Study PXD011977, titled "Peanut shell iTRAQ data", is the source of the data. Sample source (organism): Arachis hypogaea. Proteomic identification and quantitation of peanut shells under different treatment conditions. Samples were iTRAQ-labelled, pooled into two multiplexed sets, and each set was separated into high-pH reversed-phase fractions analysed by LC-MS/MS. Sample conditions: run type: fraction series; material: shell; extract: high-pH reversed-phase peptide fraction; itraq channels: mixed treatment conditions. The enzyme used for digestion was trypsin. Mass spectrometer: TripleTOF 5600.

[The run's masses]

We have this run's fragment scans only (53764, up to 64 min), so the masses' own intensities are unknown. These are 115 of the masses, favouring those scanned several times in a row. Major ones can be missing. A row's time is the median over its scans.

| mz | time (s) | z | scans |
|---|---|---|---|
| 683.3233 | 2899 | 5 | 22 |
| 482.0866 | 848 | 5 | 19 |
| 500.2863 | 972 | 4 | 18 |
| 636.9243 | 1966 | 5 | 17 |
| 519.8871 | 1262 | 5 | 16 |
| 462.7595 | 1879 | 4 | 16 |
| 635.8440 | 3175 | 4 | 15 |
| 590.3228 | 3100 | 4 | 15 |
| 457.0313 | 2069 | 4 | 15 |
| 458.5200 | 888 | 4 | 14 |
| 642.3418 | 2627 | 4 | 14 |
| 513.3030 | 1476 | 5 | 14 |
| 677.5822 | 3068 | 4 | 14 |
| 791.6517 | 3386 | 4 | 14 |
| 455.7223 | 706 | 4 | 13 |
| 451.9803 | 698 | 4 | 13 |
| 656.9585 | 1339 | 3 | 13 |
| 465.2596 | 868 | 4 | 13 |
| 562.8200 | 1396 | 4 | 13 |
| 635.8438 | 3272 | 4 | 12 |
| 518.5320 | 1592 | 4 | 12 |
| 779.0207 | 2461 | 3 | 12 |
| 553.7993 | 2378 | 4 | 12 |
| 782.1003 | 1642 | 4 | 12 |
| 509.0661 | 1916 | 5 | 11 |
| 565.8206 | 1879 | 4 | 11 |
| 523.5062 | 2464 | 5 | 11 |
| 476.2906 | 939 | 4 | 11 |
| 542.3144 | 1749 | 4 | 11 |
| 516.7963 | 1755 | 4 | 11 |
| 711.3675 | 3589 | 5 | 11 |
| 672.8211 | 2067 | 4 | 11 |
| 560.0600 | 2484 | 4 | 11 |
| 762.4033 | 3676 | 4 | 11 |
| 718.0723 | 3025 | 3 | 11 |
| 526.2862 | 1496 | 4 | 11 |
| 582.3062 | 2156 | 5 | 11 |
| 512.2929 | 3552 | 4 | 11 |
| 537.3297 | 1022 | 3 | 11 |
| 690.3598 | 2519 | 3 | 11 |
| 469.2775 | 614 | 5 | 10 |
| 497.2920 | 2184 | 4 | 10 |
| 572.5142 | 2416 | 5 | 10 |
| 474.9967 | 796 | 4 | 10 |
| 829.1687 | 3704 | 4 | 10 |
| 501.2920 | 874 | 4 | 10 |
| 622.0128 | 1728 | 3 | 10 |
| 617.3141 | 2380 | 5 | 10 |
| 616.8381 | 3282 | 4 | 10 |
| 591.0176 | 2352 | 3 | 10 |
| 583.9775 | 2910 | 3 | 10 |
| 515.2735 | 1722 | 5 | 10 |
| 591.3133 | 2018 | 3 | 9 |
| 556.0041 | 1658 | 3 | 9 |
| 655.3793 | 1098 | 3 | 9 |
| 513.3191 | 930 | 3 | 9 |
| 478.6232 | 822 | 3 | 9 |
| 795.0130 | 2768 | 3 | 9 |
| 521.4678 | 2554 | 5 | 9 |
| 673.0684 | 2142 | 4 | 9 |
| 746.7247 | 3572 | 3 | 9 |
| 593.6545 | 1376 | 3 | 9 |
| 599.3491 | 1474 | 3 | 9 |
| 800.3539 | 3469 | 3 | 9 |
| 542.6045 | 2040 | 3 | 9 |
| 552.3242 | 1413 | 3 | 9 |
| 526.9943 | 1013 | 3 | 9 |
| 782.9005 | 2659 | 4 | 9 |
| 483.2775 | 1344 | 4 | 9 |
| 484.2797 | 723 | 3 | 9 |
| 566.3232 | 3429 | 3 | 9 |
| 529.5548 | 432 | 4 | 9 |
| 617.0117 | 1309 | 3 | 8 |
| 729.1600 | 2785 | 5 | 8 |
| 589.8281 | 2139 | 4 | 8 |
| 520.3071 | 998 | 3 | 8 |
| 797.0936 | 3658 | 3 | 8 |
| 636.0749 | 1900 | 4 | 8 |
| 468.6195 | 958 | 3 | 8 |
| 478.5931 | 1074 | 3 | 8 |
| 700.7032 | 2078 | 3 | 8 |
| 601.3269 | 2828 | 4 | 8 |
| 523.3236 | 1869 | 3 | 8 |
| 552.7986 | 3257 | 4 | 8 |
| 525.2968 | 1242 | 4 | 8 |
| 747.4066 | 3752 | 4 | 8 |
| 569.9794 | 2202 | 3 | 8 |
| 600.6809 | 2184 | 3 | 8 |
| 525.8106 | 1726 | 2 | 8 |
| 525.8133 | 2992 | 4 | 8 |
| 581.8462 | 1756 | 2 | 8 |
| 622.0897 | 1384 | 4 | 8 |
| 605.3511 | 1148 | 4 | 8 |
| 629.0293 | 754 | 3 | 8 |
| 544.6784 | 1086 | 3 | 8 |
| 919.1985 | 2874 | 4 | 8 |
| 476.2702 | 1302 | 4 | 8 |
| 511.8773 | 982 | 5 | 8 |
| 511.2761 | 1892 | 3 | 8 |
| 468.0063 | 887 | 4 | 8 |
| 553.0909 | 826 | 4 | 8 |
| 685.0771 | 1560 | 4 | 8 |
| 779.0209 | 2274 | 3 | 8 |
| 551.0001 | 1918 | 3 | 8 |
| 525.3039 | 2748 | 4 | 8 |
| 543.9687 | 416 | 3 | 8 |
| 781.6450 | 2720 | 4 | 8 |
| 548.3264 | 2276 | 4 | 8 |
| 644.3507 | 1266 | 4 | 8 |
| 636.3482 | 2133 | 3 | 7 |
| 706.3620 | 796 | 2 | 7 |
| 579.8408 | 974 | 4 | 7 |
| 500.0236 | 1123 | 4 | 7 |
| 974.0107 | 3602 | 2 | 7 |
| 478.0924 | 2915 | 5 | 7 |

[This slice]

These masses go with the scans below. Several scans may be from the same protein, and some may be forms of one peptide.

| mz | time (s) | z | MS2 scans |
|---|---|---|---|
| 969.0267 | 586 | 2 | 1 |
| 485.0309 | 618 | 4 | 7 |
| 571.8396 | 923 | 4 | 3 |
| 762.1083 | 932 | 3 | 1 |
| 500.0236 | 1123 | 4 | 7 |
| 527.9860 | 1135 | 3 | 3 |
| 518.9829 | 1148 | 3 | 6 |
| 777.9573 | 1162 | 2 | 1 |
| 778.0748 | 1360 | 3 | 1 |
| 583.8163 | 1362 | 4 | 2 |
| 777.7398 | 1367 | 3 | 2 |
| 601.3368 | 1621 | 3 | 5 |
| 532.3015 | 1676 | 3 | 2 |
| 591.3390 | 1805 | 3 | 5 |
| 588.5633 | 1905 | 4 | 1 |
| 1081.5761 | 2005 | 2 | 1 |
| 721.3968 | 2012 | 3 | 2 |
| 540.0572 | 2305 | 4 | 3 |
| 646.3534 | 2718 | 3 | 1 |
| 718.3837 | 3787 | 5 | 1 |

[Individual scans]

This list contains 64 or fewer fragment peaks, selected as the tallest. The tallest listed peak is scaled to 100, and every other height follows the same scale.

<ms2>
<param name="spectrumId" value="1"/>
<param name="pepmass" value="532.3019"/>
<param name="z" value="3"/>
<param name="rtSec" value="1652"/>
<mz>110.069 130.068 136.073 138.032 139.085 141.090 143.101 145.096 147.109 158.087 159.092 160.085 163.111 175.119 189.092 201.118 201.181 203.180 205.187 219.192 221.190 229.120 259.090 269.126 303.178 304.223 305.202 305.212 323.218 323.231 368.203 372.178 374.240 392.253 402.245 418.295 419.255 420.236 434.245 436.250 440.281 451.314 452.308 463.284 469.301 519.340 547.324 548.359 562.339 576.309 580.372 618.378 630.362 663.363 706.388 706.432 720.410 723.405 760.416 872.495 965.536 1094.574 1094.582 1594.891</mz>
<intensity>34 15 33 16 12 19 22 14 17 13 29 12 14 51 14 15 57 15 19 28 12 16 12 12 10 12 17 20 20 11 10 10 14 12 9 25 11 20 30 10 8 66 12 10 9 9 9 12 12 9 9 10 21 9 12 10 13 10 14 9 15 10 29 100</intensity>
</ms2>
Peak labels: {"175.119": "y1", "303.178": "y2", "402.245": "y3", "630.362": "y5", "872.495": "y7", "723.405": "b3", "965.536": "b5", "1094.582": "b6", "706.388": "b3-NH3", "1594.891": "p", "305.212": "cleaved tag"}
Match: [iTRAQ8plex]-FRDIEEVVQR [probable, 90%]
From: aldehyde dehydrogenase (NAD(+)) (Ahy_A05g022516, A0A445D0R5)

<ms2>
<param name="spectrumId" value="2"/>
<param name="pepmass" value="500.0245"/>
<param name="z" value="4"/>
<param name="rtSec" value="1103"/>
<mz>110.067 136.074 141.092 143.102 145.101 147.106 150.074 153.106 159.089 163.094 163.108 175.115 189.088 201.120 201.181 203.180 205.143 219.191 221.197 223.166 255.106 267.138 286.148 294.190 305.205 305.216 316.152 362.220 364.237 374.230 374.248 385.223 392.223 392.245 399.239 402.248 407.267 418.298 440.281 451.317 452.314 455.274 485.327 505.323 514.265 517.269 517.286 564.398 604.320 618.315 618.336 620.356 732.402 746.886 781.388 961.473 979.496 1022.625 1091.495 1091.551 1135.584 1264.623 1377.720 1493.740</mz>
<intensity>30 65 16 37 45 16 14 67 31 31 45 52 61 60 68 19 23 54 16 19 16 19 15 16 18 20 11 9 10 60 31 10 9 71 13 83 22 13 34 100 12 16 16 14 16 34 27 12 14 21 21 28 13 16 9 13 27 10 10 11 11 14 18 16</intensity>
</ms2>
Peak labels: {"451.317": "y1", "1377.720": "y8", "746.886": "y9^2", "392.245": "b1", "505.323": "b2", "620.356": "b3"}
Match: [iTRAQ8plex]-SLDFFIFDEQK[iTRAQ8plex] [uncertain, 60%]
From: non-specific serine/threonine protein kinase (Ahy_B08g092947, A0A444Y4Y8), if the peptide is right

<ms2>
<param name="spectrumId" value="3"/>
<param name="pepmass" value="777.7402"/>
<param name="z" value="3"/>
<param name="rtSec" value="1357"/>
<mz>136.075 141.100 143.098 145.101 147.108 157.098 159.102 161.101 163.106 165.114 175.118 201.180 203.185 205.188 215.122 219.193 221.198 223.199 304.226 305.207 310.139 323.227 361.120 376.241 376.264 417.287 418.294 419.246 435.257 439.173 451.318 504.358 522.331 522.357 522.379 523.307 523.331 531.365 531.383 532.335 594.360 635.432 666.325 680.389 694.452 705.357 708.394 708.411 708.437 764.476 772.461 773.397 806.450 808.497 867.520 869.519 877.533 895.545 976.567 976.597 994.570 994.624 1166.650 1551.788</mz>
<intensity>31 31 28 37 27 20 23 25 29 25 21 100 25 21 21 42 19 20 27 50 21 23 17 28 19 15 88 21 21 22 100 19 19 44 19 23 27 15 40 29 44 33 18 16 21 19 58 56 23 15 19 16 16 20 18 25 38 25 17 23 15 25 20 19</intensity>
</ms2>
Peak labels: {"451.318": "y1", "522.357": "y2", "635.432": "y3", "764.476": "y4", "418.294": "b1", "531.383": "b2", "694.452": "b3", "808.497": "b5", "994.570": "b7", "976.567": "b7-H2O", "361.120": "internal-C[Carbamidomethyl]AE", "136.075": "immonium Y"}
Match: [iTRAQ8plex]-IIYGGSVNGGNC[Carbamidomethyl]AELAK[iTRAQ8plex] [secure, 99%]
From: Triosephosphate isomerase (Ahy_B06g082725, A0A444YP41)

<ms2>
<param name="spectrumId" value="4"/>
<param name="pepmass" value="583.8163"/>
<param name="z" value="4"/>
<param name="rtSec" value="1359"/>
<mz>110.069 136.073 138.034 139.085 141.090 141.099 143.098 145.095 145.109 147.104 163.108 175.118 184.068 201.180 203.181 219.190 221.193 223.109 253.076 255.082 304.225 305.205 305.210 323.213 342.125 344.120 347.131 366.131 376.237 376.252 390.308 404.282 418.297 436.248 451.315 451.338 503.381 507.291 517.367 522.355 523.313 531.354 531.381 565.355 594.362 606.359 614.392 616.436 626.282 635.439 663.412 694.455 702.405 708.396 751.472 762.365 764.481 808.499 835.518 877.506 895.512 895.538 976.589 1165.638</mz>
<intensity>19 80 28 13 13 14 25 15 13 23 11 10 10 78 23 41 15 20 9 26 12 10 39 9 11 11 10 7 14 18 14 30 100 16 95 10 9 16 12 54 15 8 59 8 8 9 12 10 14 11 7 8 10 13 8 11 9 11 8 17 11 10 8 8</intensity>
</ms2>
Peak labels: {"451.315": "y1", "522.355": "y2", "635.439": "y3", "764.481": "y4", "835.518": "y5", "418.297": "b1", "531.381": "b2", "694.455": "b3", "751.472": "b4", "808.499": "b5", "895.512": "b6", "1165.638": "b9", "877.506": "b6-H2O", "976.589": "b7-H2O", "390.308": "a1", "503.381": "a2", "136.073": "immonium Y", "305.210": "cleaved tag"}
Match: [iTRAQ8plex]-IIYGGSVNGGNC[Carbamidomethyl]AELAK[iTRAQ8plex] as its M+1 isotope [uncertain, 60%] / [iTRAQ8plex]-IIYGGSVN[Deamidated]GGNC[Carbamidomethyl]AELAK[iTRAQ8plex] [outside chance, 30%] / [iTRAQ8plex]-IIYGGSVNGGN[Deamidated]C[Carbamidomethyl]AELAK[iTRAQ8plex] [outside chance, 10%]
The 1 Da shift has two readings: isotope or deamidation.
From: Triosephosphate isomerase (Ahy_B06g082725, A0A444YP41)

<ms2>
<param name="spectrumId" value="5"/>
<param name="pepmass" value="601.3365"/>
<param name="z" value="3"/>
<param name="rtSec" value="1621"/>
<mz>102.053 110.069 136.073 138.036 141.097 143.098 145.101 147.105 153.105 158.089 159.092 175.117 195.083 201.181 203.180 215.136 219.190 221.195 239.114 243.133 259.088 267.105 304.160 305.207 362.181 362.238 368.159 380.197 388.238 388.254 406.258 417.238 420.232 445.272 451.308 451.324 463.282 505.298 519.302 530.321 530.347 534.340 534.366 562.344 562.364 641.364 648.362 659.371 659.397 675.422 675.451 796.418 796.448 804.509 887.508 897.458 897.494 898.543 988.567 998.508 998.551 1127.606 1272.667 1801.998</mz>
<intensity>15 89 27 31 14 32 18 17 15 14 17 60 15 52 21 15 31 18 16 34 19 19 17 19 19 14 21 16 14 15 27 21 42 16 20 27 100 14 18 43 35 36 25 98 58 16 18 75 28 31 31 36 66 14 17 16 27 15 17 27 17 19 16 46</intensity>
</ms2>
Peak labels: {"175.117": "y1", "304.160": "y2", "417.238": "y3", "530.321": "y4", "659.371": "y5", "796.418": "y6", "897.494": "y7", "998.508": "y8", "406.258": "b1", "463.282": "b2", "562.344": "b3", "675.422": "b4", "1272.667": "b9", "158.089": "y1-NH3", "641.364": "y5-H2O", "445.272": "b2-H2O", "887.508": "b6-H2O", "988.567": "b7-H2O", "534.340": "a3", "102.053": "immonium E", "110.069": "immonium H", "305.207": "cleaved tag"}
Match: [iTRAQ8plex]-TGVLETTHEILER [secure, 99%]
From: ATP phosphoribosyltransferase (Ahy_B04g069254, A0A444ZC22)

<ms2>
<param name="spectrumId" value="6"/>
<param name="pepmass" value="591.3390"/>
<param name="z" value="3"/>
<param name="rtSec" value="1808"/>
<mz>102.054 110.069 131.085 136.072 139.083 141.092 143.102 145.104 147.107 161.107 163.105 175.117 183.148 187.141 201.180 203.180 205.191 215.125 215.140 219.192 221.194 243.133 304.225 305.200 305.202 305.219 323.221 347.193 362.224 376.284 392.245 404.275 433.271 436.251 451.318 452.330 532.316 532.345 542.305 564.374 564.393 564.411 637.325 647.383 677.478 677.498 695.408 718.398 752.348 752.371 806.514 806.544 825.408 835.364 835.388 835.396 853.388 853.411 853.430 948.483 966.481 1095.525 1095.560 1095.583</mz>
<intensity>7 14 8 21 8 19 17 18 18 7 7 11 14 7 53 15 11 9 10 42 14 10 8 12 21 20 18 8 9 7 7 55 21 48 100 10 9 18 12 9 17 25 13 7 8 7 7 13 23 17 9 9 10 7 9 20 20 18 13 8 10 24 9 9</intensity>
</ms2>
Peak labels: {"451.318": "y1", "564.411": "y2", "677.478": "y3", "806.514": "y4", "436.251": "b1", "637.325": "b3", "752.348": "b4", "853.411": "b5", "966.481": "b6", "1095.525": "b7", "835.396": "b5-H2O", "948.483": "b6-H2O", "825.408": "a5", "102.054": "immonium E"}
Match: [iTRAQ8plex]-MSNDTLELLK[iTRAQ8plex] [secure, 99%]
From: ATP phosphoribosyltransferase (Ahy_B04g069254, A0A444ZC22)

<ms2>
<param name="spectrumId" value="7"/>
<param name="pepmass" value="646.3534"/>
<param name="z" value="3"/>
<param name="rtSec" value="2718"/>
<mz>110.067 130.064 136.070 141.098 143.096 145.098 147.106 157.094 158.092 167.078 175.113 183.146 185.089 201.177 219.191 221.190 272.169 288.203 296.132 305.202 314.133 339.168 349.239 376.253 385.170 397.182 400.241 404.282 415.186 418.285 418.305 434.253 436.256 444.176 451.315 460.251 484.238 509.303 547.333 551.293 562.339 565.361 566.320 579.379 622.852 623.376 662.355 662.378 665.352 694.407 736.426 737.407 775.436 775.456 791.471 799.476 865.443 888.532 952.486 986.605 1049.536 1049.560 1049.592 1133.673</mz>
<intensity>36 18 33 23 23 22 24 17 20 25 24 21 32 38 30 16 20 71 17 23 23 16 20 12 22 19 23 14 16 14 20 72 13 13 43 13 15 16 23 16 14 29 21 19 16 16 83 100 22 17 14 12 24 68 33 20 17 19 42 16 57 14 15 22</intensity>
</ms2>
Peak labels: {"288.203": "y2", "665.352": "y5", "865.443": "y7", "952.486": "y8", "1049.536": "y9", "434.253": "b1", "547.333": "b2", "662.355": "b3", "775.456": "b4", "888.532": "b5", "158.092": "y1-NH3", "314.133": "internal-PSE", "385.170": "internal-PSEA", "484.238": "internal-PSEAV"}
Match: [iTRAQ8plex]-EIDLIPSEAVYDLR [secure, 99%]
From: Exocyst subunit Exo70 family protein (Ahy_B09g095885, A0A444XHG0)

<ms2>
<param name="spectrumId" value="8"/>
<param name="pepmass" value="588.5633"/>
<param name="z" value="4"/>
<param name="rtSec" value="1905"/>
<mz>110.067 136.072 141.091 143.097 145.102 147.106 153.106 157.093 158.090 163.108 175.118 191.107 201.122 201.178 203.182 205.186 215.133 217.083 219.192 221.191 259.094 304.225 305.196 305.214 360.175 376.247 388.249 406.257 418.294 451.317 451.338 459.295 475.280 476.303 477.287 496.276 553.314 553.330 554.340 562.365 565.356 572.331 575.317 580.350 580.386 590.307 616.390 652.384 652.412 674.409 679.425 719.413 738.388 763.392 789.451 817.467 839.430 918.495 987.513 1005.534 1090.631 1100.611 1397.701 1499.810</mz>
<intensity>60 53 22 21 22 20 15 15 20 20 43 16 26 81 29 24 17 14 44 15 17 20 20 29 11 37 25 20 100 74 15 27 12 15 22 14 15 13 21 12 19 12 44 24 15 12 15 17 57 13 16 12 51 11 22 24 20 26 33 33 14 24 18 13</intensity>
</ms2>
Peak labels: {"451.317": "y1", "580.350": "y2", "679.425": "y3", "406.257": "b1", "553.330": "b2", "789.451": "b4", "918.495": "b5", "1005.534": "b6", "987.513": "b6-H2O", "1100.611": "b7-H2O"}
Match: [iTRAQ8plex]-TFVHESIYDEFVEK[iTRAQ8plex] [secure, 99%]
From: aldehyde dehydrogenase (NAD(+)) (Ahy_A05g022516, A0A445D0R5)

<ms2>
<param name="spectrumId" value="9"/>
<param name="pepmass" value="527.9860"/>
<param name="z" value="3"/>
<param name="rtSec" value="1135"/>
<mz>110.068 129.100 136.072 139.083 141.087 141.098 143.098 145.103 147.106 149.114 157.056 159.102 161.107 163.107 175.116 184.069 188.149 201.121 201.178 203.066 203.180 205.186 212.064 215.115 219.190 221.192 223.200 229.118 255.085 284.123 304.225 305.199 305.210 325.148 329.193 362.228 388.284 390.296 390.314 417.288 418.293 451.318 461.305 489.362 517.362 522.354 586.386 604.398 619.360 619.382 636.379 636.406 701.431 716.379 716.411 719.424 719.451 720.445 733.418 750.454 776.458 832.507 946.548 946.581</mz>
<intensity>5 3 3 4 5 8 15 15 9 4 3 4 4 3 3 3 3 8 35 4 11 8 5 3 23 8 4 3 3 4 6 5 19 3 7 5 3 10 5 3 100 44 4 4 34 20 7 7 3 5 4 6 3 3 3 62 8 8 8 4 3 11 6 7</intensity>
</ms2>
Peak labels: {"451.318": "y1", "522.354": "y2", "418.293": "b1", "517.362": "b2", "604.398": "b3", "719.424": "b4", "832.507": "b5", "946.548": "b6", "733.418": "y4-NH3", "586.386": "b3-H2O", "390.296": "a1", "203.066": "internal-SD", "229.118": "internal-DL", "305.210": "cleaved tag"}
Match: [iTRAQ8plex]-LVSDLNNAK[iTRAQ8plex] [secure, 99%]
From: Triosephosphate isomerase (Ahy_B06g082725, A0A444YP41)

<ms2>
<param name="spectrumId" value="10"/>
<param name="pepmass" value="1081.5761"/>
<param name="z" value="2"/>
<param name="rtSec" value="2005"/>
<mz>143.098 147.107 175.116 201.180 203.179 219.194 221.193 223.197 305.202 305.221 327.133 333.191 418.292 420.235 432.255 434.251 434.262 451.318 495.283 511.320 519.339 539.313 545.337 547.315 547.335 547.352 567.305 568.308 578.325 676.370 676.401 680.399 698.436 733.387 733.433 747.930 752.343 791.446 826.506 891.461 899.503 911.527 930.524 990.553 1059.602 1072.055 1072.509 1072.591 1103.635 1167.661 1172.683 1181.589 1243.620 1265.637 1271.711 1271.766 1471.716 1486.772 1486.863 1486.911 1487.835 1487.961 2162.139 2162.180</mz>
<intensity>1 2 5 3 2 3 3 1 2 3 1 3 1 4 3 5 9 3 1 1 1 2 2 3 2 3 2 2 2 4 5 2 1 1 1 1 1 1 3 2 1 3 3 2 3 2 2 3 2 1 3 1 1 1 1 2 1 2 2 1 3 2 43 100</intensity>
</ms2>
Peak labels: {"175.116": "y1", "333.191": "y3", "432.255": "y4", "545.337": "y5", "930.524": "y9", "1172.683": "y11", "1271.711": "y12", "434.251": "b1", "547.335": "b2", "676.370": "b3", "733.387": "b4", "891.461": "b6", "990.553": "b7", "1103.635": "b8", "578.325": "y11-NH3^2", "519.339": "a2", "1072.591": "p-H2O^2", "2162.180": "p"}
Match: [iTRAQ8plex]-EIEGGTVLESQAVLVASR [probable, 90%]
From: ATP phosphoribosyltransferase (Ahy_B04g069254, A0A444ZC22)

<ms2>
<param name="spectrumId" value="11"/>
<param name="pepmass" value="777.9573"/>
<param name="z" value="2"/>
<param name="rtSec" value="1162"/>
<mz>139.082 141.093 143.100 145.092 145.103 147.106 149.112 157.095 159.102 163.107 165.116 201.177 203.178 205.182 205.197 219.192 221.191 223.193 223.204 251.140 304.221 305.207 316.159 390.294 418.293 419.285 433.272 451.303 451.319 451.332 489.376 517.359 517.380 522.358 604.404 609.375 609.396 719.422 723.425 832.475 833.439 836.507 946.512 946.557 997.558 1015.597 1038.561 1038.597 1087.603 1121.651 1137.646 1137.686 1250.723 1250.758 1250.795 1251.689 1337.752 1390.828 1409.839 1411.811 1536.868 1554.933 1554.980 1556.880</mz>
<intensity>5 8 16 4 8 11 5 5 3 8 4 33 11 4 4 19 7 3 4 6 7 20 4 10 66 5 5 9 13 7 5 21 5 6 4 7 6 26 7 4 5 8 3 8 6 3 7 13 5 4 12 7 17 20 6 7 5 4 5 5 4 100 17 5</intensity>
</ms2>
Peak labels: {"451.319": "y1", "522.358": "y2", "609.396": "y3", "723.425": "y4", "836.507": "y5", "1038.561": "y7", "1137.646": "y8", "418.293": "b1", "517.359": "b2", "604.404": "b3", "719.422": "b4", "946.557": "b6", "1087.603": "b8-NH3", "489.376": "a2", "1554.933": "p"}
Match: [iTRAQ8plex]-LVSDLNSAK[iTRAQ8plex] [secure, 99%]
From: a variant or close relative of Triosephosphate isomerase (Ahy_B06g082725, A0A444YP41)

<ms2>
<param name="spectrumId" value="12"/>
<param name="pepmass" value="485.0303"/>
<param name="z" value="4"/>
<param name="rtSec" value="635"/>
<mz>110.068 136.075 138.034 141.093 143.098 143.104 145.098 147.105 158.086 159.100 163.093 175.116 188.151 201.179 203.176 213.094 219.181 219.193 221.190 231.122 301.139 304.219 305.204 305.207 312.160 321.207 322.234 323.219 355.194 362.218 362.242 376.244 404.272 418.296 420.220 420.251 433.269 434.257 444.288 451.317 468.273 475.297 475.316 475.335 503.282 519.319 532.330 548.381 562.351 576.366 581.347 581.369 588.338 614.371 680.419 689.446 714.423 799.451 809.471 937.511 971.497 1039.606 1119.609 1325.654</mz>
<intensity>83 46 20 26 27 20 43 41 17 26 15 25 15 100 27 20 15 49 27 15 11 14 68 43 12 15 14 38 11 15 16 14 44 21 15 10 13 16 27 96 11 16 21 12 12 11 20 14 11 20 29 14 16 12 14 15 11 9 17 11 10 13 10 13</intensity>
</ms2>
Peak labels: {"175.116": "y1", "444.288": "y4", "581.347": "y5", "680.419": "y6", "809.471": "y7", "937.511": "y8", "404.272": "b1", "475.316": "b2", "576.366": "b3", "1119.609": "y10-NH3", "548.381": "a3", "110.068": "immonium H"}
Match: [iTRAQ8plex]-VATPQQAQEVHVAVR [probable, 90%]
From: Triosephosphate isomerase (Ahy_B06g082725, A0A444YP41)

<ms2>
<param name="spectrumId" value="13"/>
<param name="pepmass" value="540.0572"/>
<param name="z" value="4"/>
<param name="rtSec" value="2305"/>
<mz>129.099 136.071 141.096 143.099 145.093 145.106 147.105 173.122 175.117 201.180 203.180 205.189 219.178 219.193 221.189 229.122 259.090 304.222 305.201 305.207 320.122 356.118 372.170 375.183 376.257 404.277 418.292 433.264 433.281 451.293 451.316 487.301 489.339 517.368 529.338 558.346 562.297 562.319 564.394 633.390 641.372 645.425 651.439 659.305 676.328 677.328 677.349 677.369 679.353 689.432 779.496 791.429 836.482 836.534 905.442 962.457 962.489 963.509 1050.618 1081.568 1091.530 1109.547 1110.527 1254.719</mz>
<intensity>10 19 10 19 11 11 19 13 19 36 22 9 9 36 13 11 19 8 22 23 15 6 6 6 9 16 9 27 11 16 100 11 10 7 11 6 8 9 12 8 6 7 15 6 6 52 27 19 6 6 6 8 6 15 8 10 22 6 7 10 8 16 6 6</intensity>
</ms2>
Peak labels: {"451.316": "y1", "564.394": "y2", "651.439": "y3", "779.496": "y5", "433.264": "b1", "562.319": "b2", "677.349": "b3", "905.442": "b5", "962.489": "b6", "1109.547": "b7", "1091.530": "b7-H2O"}
Match: [iTRAQ8plex]-QEDIDGFLVGGASLK[iTRAQ8plex] [secure, 99%]
From: Triosephosphate isomerase (Ahy_B06g082725, A0A444YP41)

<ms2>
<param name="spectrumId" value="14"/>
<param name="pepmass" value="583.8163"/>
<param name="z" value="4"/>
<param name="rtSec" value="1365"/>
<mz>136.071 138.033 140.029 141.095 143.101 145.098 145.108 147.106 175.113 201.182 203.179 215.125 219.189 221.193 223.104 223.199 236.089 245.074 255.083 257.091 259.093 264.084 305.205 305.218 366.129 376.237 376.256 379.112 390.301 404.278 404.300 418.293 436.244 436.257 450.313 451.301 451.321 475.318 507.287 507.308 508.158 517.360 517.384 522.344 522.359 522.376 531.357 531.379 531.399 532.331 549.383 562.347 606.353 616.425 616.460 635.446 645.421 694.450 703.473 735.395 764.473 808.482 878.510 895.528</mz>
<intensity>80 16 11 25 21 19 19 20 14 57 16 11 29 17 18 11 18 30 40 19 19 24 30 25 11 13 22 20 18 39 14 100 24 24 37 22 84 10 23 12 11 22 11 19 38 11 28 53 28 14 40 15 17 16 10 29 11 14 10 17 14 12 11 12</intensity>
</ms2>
Peak labels: {"451.321": "y1", "522.359": "y2", "635.446": "y3", "764.473": "y4", "418.293": "b1", "531.379": "b2", "694.450": "b3", "808.482": "b5", "895.528": "b6", "390.301": "a1"}
Match: [iTRAQ8plex]-IIYGGSVN[Deamidated]GGNC[Carbamidomethyl]AELAK[iTRAQ8plex] [uncertain, 45%] / [iTRAQ8plex]-IIYGGSVNGGNC[Carbamidomethyl]AELAK[iTRAQ8plex] as its M+1 isotope [outside chance, 35%] / [iTRAQ8plex]-IIYGGSVNGGN[Deamidated]C[Carbamidomethyl]AELAK[iTRAQ8plex] [outside chance, 10%]
The 1 Da shift has two readings: isotope or deamidation.
From: Triosephosphate isomerase (Ahy_B06g082725, A0A444YP41)

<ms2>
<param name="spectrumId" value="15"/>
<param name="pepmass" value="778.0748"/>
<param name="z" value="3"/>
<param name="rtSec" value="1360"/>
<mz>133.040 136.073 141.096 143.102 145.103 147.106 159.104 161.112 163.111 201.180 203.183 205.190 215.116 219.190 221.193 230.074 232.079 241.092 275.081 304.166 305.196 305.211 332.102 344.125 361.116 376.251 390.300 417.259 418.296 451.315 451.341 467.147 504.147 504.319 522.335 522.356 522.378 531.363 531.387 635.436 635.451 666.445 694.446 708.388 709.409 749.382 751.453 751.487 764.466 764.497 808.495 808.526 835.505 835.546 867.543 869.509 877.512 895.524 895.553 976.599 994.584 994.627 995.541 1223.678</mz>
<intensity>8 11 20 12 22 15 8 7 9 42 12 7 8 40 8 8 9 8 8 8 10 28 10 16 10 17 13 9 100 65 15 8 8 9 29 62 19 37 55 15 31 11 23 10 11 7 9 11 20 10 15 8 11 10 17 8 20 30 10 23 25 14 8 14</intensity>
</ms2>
Against scan 3, this peptide measures about 1.00 Da heavier. Shared peaks include scan 3's b1, b2, b3, b5, b7, y1, y2 and y3.
Peak labels: {"451.315": "y1", "522.356": "y2", "635.436": "y3", "764.497": "y4", "835.505": "y5", "995.541": "y6", "418.296": "b1", "531.387": "b2", "694.446": "b3", "751.453": "b4", "808.495": "b5", "895.524": "b6", "994.584": "b7", "1223.678": "b10", "877.512": "b6-H2O", "390.300": "a1", "666.445": "a3", "275.081": "internal-NC[Carbamidomethyl]", "332.102": "internal-GNC[Carbamidomethyl]", "361.116": "internal-C[Carbamidomethyl]AE", "305.211": "cleaved tag"}
Match: [iTRAQ8plex]-IIYGGSVN[Deamidated]GGNC[Carbamidomethyl]AELAK[iTRAQ8plex] [favoured, 70%] / [iTRAQ8plex]-IIYGGSVNGGN[Deamidated]C[Carbamidomethyl]AELAK[iTRAQ8plex] [outside chance, 15%] / [iTRAQ8plex]-IIYGGSVNGGNC[Carbamidomethyl]AELAK[iTRAQ8plex] as its M+1 isotope [outside chance, 10%]
From: Triosephosphate isomerase (Ahy_B06g082725, A0A444YP41)

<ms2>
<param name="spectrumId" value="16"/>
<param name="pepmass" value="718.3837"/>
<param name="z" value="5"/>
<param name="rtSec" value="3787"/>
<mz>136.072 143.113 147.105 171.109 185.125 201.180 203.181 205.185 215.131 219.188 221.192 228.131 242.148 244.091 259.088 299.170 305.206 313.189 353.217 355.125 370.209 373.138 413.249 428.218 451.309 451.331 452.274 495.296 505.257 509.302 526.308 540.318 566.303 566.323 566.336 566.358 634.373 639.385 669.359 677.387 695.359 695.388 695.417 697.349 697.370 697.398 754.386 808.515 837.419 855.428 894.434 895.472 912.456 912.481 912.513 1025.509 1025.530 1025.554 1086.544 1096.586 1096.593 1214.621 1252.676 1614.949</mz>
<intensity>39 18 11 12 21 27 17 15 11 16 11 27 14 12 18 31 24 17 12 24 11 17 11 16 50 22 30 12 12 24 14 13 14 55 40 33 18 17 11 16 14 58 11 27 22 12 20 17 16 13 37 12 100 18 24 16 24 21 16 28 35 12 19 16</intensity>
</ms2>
Peak labels: {"566.336": "y2", "695.388": "y3", "1086.544": "y6", "1214.621": "y8", "452.274": "b1", "509.302": "b2", "566.323": "b3", "697.370": "b4", "754.386": "b5", "855.428": "b6", "912.456": "b7", "1025.530": "b8", "1096.586": "b9", "1252.676": "b11", "677.387": "y3-H2O", "837.419": "b6-H2O", "894.434": "b7-H2O", "242.148": "internal-GLA", "244.091": "internal-GAD", "299.170": "internal-AVGA", "313.189": "internal-GALA", "373.138": "internal-EGAD"}
Match: [iTRAQ8plex]-FGGMGTGLAVGALAGAVGGIALVEGADYLEDK[iTRAQ8plex] [probable, 90%]
From: C2 domain-containing protein (Ahy_A05g021939, A0A445CZ41)

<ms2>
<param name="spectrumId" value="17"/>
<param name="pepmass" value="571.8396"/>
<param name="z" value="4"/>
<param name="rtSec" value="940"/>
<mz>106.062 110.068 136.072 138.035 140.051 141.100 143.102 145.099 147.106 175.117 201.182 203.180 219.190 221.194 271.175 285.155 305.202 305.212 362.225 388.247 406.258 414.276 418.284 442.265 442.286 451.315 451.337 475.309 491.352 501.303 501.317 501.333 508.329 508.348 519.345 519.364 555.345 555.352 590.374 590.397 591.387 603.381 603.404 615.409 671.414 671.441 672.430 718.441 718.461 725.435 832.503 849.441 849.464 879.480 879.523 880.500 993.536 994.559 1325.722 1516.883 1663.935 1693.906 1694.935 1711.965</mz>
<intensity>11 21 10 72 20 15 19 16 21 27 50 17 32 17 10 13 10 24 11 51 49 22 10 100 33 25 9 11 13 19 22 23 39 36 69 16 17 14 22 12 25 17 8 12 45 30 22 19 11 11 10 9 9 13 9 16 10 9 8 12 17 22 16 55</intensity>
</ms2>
Peak labels: {"451.315": "y1", "508.348": "y2", "442.265": "b1", "555.352": "b2", "1516.883": "b8", "1663.935": "b9", "1711.965": "y10-H2O", "880.500": "b10-NH3^2", "414.276": "a1", "110.068": "immonium H", "305.212": "cleaved tag"}
Match: [iTRAQ8plex]-HIIGEK[iTRAQ8plex]DDFIGK[iTRAQ8plex] [secure, 99%]
From: Triosephosphate isomerase (Ahy_B06g082725, A0A444YP41)

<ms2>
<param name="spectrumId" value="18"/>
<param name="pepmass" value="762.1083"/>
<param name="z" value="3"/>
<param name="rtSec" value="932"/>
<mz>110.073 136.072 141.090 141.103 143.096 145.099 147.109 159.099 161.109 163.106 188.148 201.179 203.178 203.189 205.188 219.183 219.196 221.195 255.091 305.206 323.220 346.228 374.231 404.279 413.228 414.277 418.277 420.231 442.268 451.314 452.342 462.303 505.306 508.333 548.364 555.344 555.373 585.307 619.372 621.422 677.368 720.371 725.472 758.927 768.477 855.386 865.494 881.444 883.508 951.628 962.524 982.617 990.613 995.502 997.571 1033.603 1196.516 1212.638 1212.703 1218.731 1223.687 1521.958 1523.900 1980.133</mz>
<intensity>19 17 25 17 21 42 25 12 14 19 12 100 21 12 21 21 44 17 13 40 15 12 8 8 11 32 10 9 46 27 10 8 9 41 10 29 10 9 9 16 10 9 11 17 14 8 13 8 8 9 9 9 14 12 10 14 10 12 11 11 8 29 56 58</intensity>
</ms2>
The same neutral mass as scan 17, in a different charge state and at about the same time. The peaks in common include scan 17's b1, b2 and y1.
Peak labels: {"451.314": "y1", "508.333": "y2", "621.422": "y3", "768.477": "y4", "883.508": "y5", "865.494": "y10^2", "442.268": "b1", "555.344": "b2", "725.472": "b4", "758.927": "b8^2", "414.277": "a1", "677.368": "internal-EK[iTRAQ8plex]D", "110.073": "immonium H"}
Match: [iTRAQ8plex]-HIIGEK[iTRAQ8plex]DDFIGK[iTRAQ8plex] [secure, 99%]
From: Triosephosphate isomerase (Ahy_B06g082725, A0A444YP41)

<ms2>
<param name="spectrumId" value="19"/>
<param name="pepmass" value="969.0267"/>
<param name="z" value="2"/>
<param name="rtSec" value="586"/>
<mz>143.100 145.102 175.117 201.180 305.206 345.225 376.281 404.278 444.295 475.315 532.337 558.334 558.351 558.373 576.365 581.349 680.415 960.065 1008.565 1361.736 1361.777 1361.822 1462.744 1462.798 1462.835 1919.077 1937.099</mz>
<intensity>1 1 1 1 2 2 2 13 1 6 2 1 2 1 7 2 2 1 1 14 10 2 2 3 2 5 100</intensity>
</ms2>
Same neutral mass as scan 12, in a different charge state. The peaks in common include scan 12's b1, b2, b3, y1, y4, y5 and y6.
Peak labels: {"175.117": "y1", "345.225": "y3", "444.295": "y4", "581.349": "y5", "680.415": "y6", "1008.565": "y9", "1361.736": "y12", "1462.798": "y13", "404.278": "b1", "475.315": "b2", "576.365": "b3", "558.351": "b3-H2O", "376.281": "a1"}
Match: [iTRAQ8plex]-VATPQQAQEVHVAVR [secure, 99%]
From: Triosephosphate isomerase (Ahy_B06g082725, A0A444YP41)

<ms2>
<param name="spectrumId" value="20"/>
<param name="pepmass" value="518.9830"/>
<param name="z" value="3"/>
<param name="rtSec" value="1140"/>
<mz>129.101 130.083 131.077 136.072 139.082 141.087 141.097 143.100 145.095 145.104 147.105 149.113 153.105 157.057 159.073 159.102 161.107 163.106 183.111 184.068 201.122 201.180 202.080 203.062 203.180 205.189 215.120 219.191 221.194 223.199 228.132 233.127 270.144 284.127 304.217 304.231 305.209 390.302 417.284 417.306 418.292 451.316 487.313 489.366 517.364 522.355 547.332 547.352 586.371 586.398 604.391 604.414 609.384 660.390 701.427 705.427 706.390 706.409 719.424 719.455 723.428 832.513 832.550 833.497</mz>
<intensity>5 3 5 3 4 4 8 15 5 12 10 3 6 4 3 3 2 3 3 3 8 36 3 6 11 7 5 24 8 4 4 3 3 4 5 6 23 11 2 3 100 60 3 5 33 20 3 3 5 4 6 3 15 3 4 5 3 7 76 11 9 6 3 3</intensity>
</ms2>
Same neutral mass as scan 11, in a different charge state and at about the same time. Recurring here: scan 11's b1, b2, b3, b4, y1, y2, y3 and y4.
Peak labels: {"451.316": "y1", "522.355": "y2", "609.384": "y3", "723.428": "y4", "418.292": "b1", "517.364": "b2", "604.391": "b3", "719.424": "b4", "832.513": "b5", "705.427": "y4-H2O", "706.409": "y4-NH3", "390.302": "a1", "489.366": "a2", "202.080": "internal-NS", "228.132": "internal-LN", "305.209": "cleaved tag"}
Match: [iTRAQ8plex]-LVSDLNSAK[iTRAQ8plex] [secure, 99%]
From: a variant or close relative of Triosephosphate isomerase (Ahy_B06g082725, A0A444YP41)

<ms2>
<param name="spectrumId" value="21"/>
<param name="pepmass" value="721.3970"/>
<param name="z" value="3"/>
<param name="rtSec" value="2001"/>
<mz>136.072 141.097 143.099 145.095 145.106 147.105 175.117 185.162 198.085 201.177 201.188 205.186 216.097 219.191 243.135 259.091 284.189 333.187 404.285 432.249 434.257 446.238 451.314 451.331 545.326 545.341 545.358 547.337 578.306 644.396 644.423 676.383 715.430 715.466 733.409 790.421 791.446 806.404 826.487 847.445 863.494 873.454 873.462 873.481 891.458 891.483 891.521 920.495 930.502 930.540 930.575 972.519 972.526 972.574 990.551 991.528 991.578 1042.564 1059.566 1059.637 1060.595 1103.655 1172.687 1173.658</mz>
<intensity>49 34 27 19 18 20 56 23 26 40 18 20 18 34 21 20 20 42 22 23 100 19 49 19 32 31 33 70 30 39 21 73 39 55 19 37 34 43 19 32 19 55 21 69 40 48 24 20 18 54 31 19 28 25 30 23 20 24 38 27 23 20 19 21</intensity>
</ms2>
Same neutral mass as scan 10, in a different charge state and at about the same time. The peaks in common include that scan's b2, b3, b7, y1, y3, y4, y5 and y9.
Peak labels: {"175.117": "y1", "333.187": "y3", "432.249": "y4", "545.341": "y5", "930.540": "y9", "1059.566": "y10", "434.257": "b1", "547.337": "b2", "676.383": "b3", "733.409": "b4", "790.421": "b5", "891.483": "b6", "990.551": "b7", "826.487": "y8-NH3", "1042.564": "y10-NH3", "873.462": "b6-H2O", "972.526": "b7-H2O", "216.097": "internal-GGT"}
Match: [iTRAQ8plex]-EIEGGTVLESQAVLVASR [secure, 99%]
From: ATP phosphoribosyltransferase (Ahy_B04g069254, A0A444ZC22)

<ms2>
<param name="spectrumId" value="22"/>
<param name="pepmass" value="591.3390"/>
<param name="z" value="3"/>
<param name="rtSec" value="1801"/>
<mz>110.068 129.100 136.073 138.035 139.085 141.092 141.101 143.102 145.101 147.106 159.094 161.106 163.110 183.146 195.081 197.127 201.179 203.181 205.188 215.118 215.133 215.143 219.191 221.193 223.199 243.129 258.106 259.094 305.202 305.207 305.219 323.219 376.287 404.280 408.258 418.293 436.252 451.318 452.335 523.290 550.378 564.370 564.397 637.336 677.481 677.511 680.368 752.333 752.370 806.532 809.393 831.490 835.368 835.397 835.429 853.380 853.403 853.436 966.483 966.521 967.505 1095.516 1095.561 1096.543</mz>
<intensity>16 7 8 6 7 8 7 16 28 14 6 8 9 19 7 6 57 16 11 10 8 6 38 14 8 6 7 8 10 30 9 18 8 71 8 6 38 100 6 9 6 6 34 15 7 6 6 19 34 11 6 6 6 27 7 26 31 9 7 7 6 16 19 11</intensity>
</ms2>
Same precursor as scan 6 and at about the same time. The peaks in common include that scan's b3, b5, b6, b7, y1, y2, y3 and y4.
Peak labels: {"451.318": "y1", "564.397": "y2", "677.481": "y3", "806.532": "y4", "436.252": "b1", "523.290": "b2", "637.336": "b3", "752.370": "b4", "853.403": "b5", "966.483": "b6", "1095.516": "b7", "835.397": "b5-H2O", "408.258": "a1"}
Match: [iTRAQ8plex]-MSNDTLELLK[iTRAQ8plex] [secure, 99%]
From: ATP phosphoribosyltransferase (Ahy_B04g069254, A0A444ZC22)

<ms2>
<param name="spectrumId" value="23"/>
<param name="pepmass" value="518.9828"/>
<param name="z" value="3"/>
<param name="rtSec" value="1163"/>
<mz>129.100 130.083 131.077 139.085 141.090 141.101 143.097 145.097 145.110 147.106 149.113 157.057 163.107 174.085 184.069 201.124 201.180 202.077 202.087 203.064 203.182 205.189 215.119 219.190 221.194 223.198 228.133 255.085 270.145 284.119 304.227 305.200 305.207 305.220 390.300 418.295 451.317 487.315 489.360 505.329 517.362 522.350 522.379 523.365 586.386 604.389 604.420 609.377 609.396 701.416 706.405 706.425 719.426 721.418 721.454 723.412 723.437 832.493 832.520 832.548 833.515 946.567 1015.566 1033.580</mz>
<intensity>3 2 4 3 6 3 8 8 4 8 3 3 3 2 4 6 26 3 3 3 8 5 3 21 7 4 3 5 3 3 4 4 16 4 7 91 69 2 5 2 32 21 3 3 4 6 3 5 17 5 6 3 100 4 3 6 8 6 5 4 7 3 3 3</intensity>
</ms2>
The same precursor as scan 20 and at about the same time. Shared peaks include scan 20's b2, b3, b4, b5, y1, y2, y3 and y4.
Peak labels: {"451.317": "y1", "522.350": "y2", "609.396": "y3", "305.200": "y3^2", "723.437": "y4", "418.295": "b1", "517.362": "b2", "604.389": "b3", "719.426": "b4", "832.520": "b5", "946.567": "b6", "1033.580": "b7", "505.329": "y2-NH3", "706.405": "y4-NH3", "586.386": "b3-H2O", "701.416": "b4-H2O", "1015.566": "b7-H2O", "390.300": "a1", "228.133": "internal-LN"}
Match: [iTRAQ8plex]-LVSDLNSAK[iTRAQ8plex] [secure, 99%]
From: a variant or close relative of Triosephosphate isomerase (Ahy_B06g082725, A0A444YP41)

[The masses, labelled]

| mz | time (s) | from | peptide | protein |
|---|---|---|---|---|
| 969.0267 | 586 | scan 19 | [iTRAQ8plex]-VATPQQAQEVHVAVR | Triosephosphate isomerase (A0A444YP41) |
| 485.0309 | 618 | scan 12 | [iTRAQ8plex]-VATPQQAQEVHVAVR | Triosephosphate isomerase (A0A444YP41) |
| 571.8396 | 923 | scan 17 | [iTRAQ8plex]-HIIGEK[iTRAQ8plex]DDFIGK[iTRAQ8plex] | Triosephosphate isomerase (A0A444YP41) |
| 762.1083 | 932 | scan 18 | [iTRAQ8plex]-HIIGEK[iTRAQ8plex]DDFIGK[iTRAQ8plex] | Triosephosphate isomerase (A0A444YP41) |
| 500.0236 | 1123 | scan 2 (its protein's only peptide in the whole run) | [iTRAQ8plex]-SLDFFIFDEQK[iTRAQ8plex] (uncertain) | non-specific serine/threonine protein kinase (A0A444Y4Y8), if the peptide is right (rests on one peptide) |
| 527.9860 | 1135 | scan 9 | [iTRAQ8plex]-LVSDLNNAK[iTRAQ8plex] | Triosephosphate isomerase (A0A444YP41) |
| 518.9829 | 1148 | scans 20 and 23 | [iTRAQ8plex]-LVSDLNSAK[iTRAQ8plex] | a variant or close relative of Triosephosphate isomerase (A0A444YP41) |
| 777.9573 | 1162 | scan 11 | [iTRAQ8plex]-LVSDLNSAK[iTRAQ8plex] | a variant or close relative of Triosephosphate isomerase (A0A444YP41) |
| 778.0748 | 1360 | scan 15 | [iTRAQ8plex]-IIYGGSVN[Deamidated]GGNC[Carbamidomethyl]AELAK[iTRAQ8plex] (modification uncertain) | Triosephosphate isomerase (A0A444YP41) |
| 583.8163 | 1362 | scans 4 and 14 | [iTRAQ8plex]-IIYGGSVNGGNC[Carbamidomethyl]AELAK[iTRAQ8plex] as its M+1 isotope (uncertain) | Triosephosphate isomerase (A0A444YP41) |
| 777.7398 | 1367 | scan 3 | [iTRAQ8plex]-IIYGGSVNGGNC[Carbamidomethyl]AELAK[iTRAQ8plex] | Triosephosphate isomerase (A0A444YP41) |
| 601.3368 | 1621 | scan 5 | [iTRAQ8plex]-TGVLETTHEILER | ATP phosphoribosyltransferase (A0A444ZC22) |
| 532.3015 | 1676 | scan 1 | [iTRAQ8plex]-FRDIEEVVQR | aldehyde dehydrogenase (NAD(+)) (A0A445D0R5) |
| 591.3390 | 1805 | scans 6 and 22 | [iTRAQ8plex]-MSNDTLELLK[iTRAQ8plex] | ATP phosphoribosyltransferase (A0A444ZC22) |
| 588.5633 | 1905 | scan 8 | [iTRAQ8plex]-TFVHESIYDEFVEK[iTRAQ8plex] | aldehyde dehydrogenase (NAD(+)) (A0A445D0R5) |
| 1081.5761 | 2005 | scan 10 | [iTRAQ8plex]-EIEGGTVLESQAVLVASR | ATP phosphoribosyltransferase (A0A444ZC22) |
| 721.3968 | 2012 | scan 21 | [iTRAQ8plex]-EIEGGTVLESQAVLVASR | ATP phosphoribosyltransferase (A0A444ZC22) |
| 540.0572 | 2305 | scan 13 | [iTRAQ8plex]-QEDIDGFLVGGASLK[iTRAQ8plex] | Triosephosphate isomerase (A0A444YP41) |
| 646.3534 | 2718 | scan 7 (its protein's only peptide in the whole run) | [iTRAQ8plex]-EIDLIPSEAVYDLR | Exocyst subunit Exo70 family protein (A0A444XHG0) (rests on one peptide) |
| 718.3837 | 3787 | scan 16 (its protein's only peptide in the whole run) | [iTRAQ8plex]-FGGMGTGLAVGALAGAVGGIALVEGADYLEDK[iTRAQ8plex] | C2 domain-containing protein (A0A445CZ41) (rests on one peptide) |

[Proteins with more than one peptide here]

- Scans 1 and 8: 2 peptides of aldehyde dehydrogenase (NAD(+)) (Ahy_A05g022516, A0A445D0R5). These scans cover residues 341-354 and 451-460 of its 542 residues.
- Scans 3, 4, 9, 11, 12, 13, 14, 15, 17, 18, 19, 20 and 23: 6 peptides of Triosephosphate isomerase (Ahy_B06g082725, A0A444YP41) or of its close relatives.
- Scans 5, 6, 10, 21 and 22: 3 peptides of ATP phosphoribosyltransferase (Ahy_B04g069254, A0A444ZC22). These scans cover residues 73-82, 250-267 and 274-286 of its 396 residues.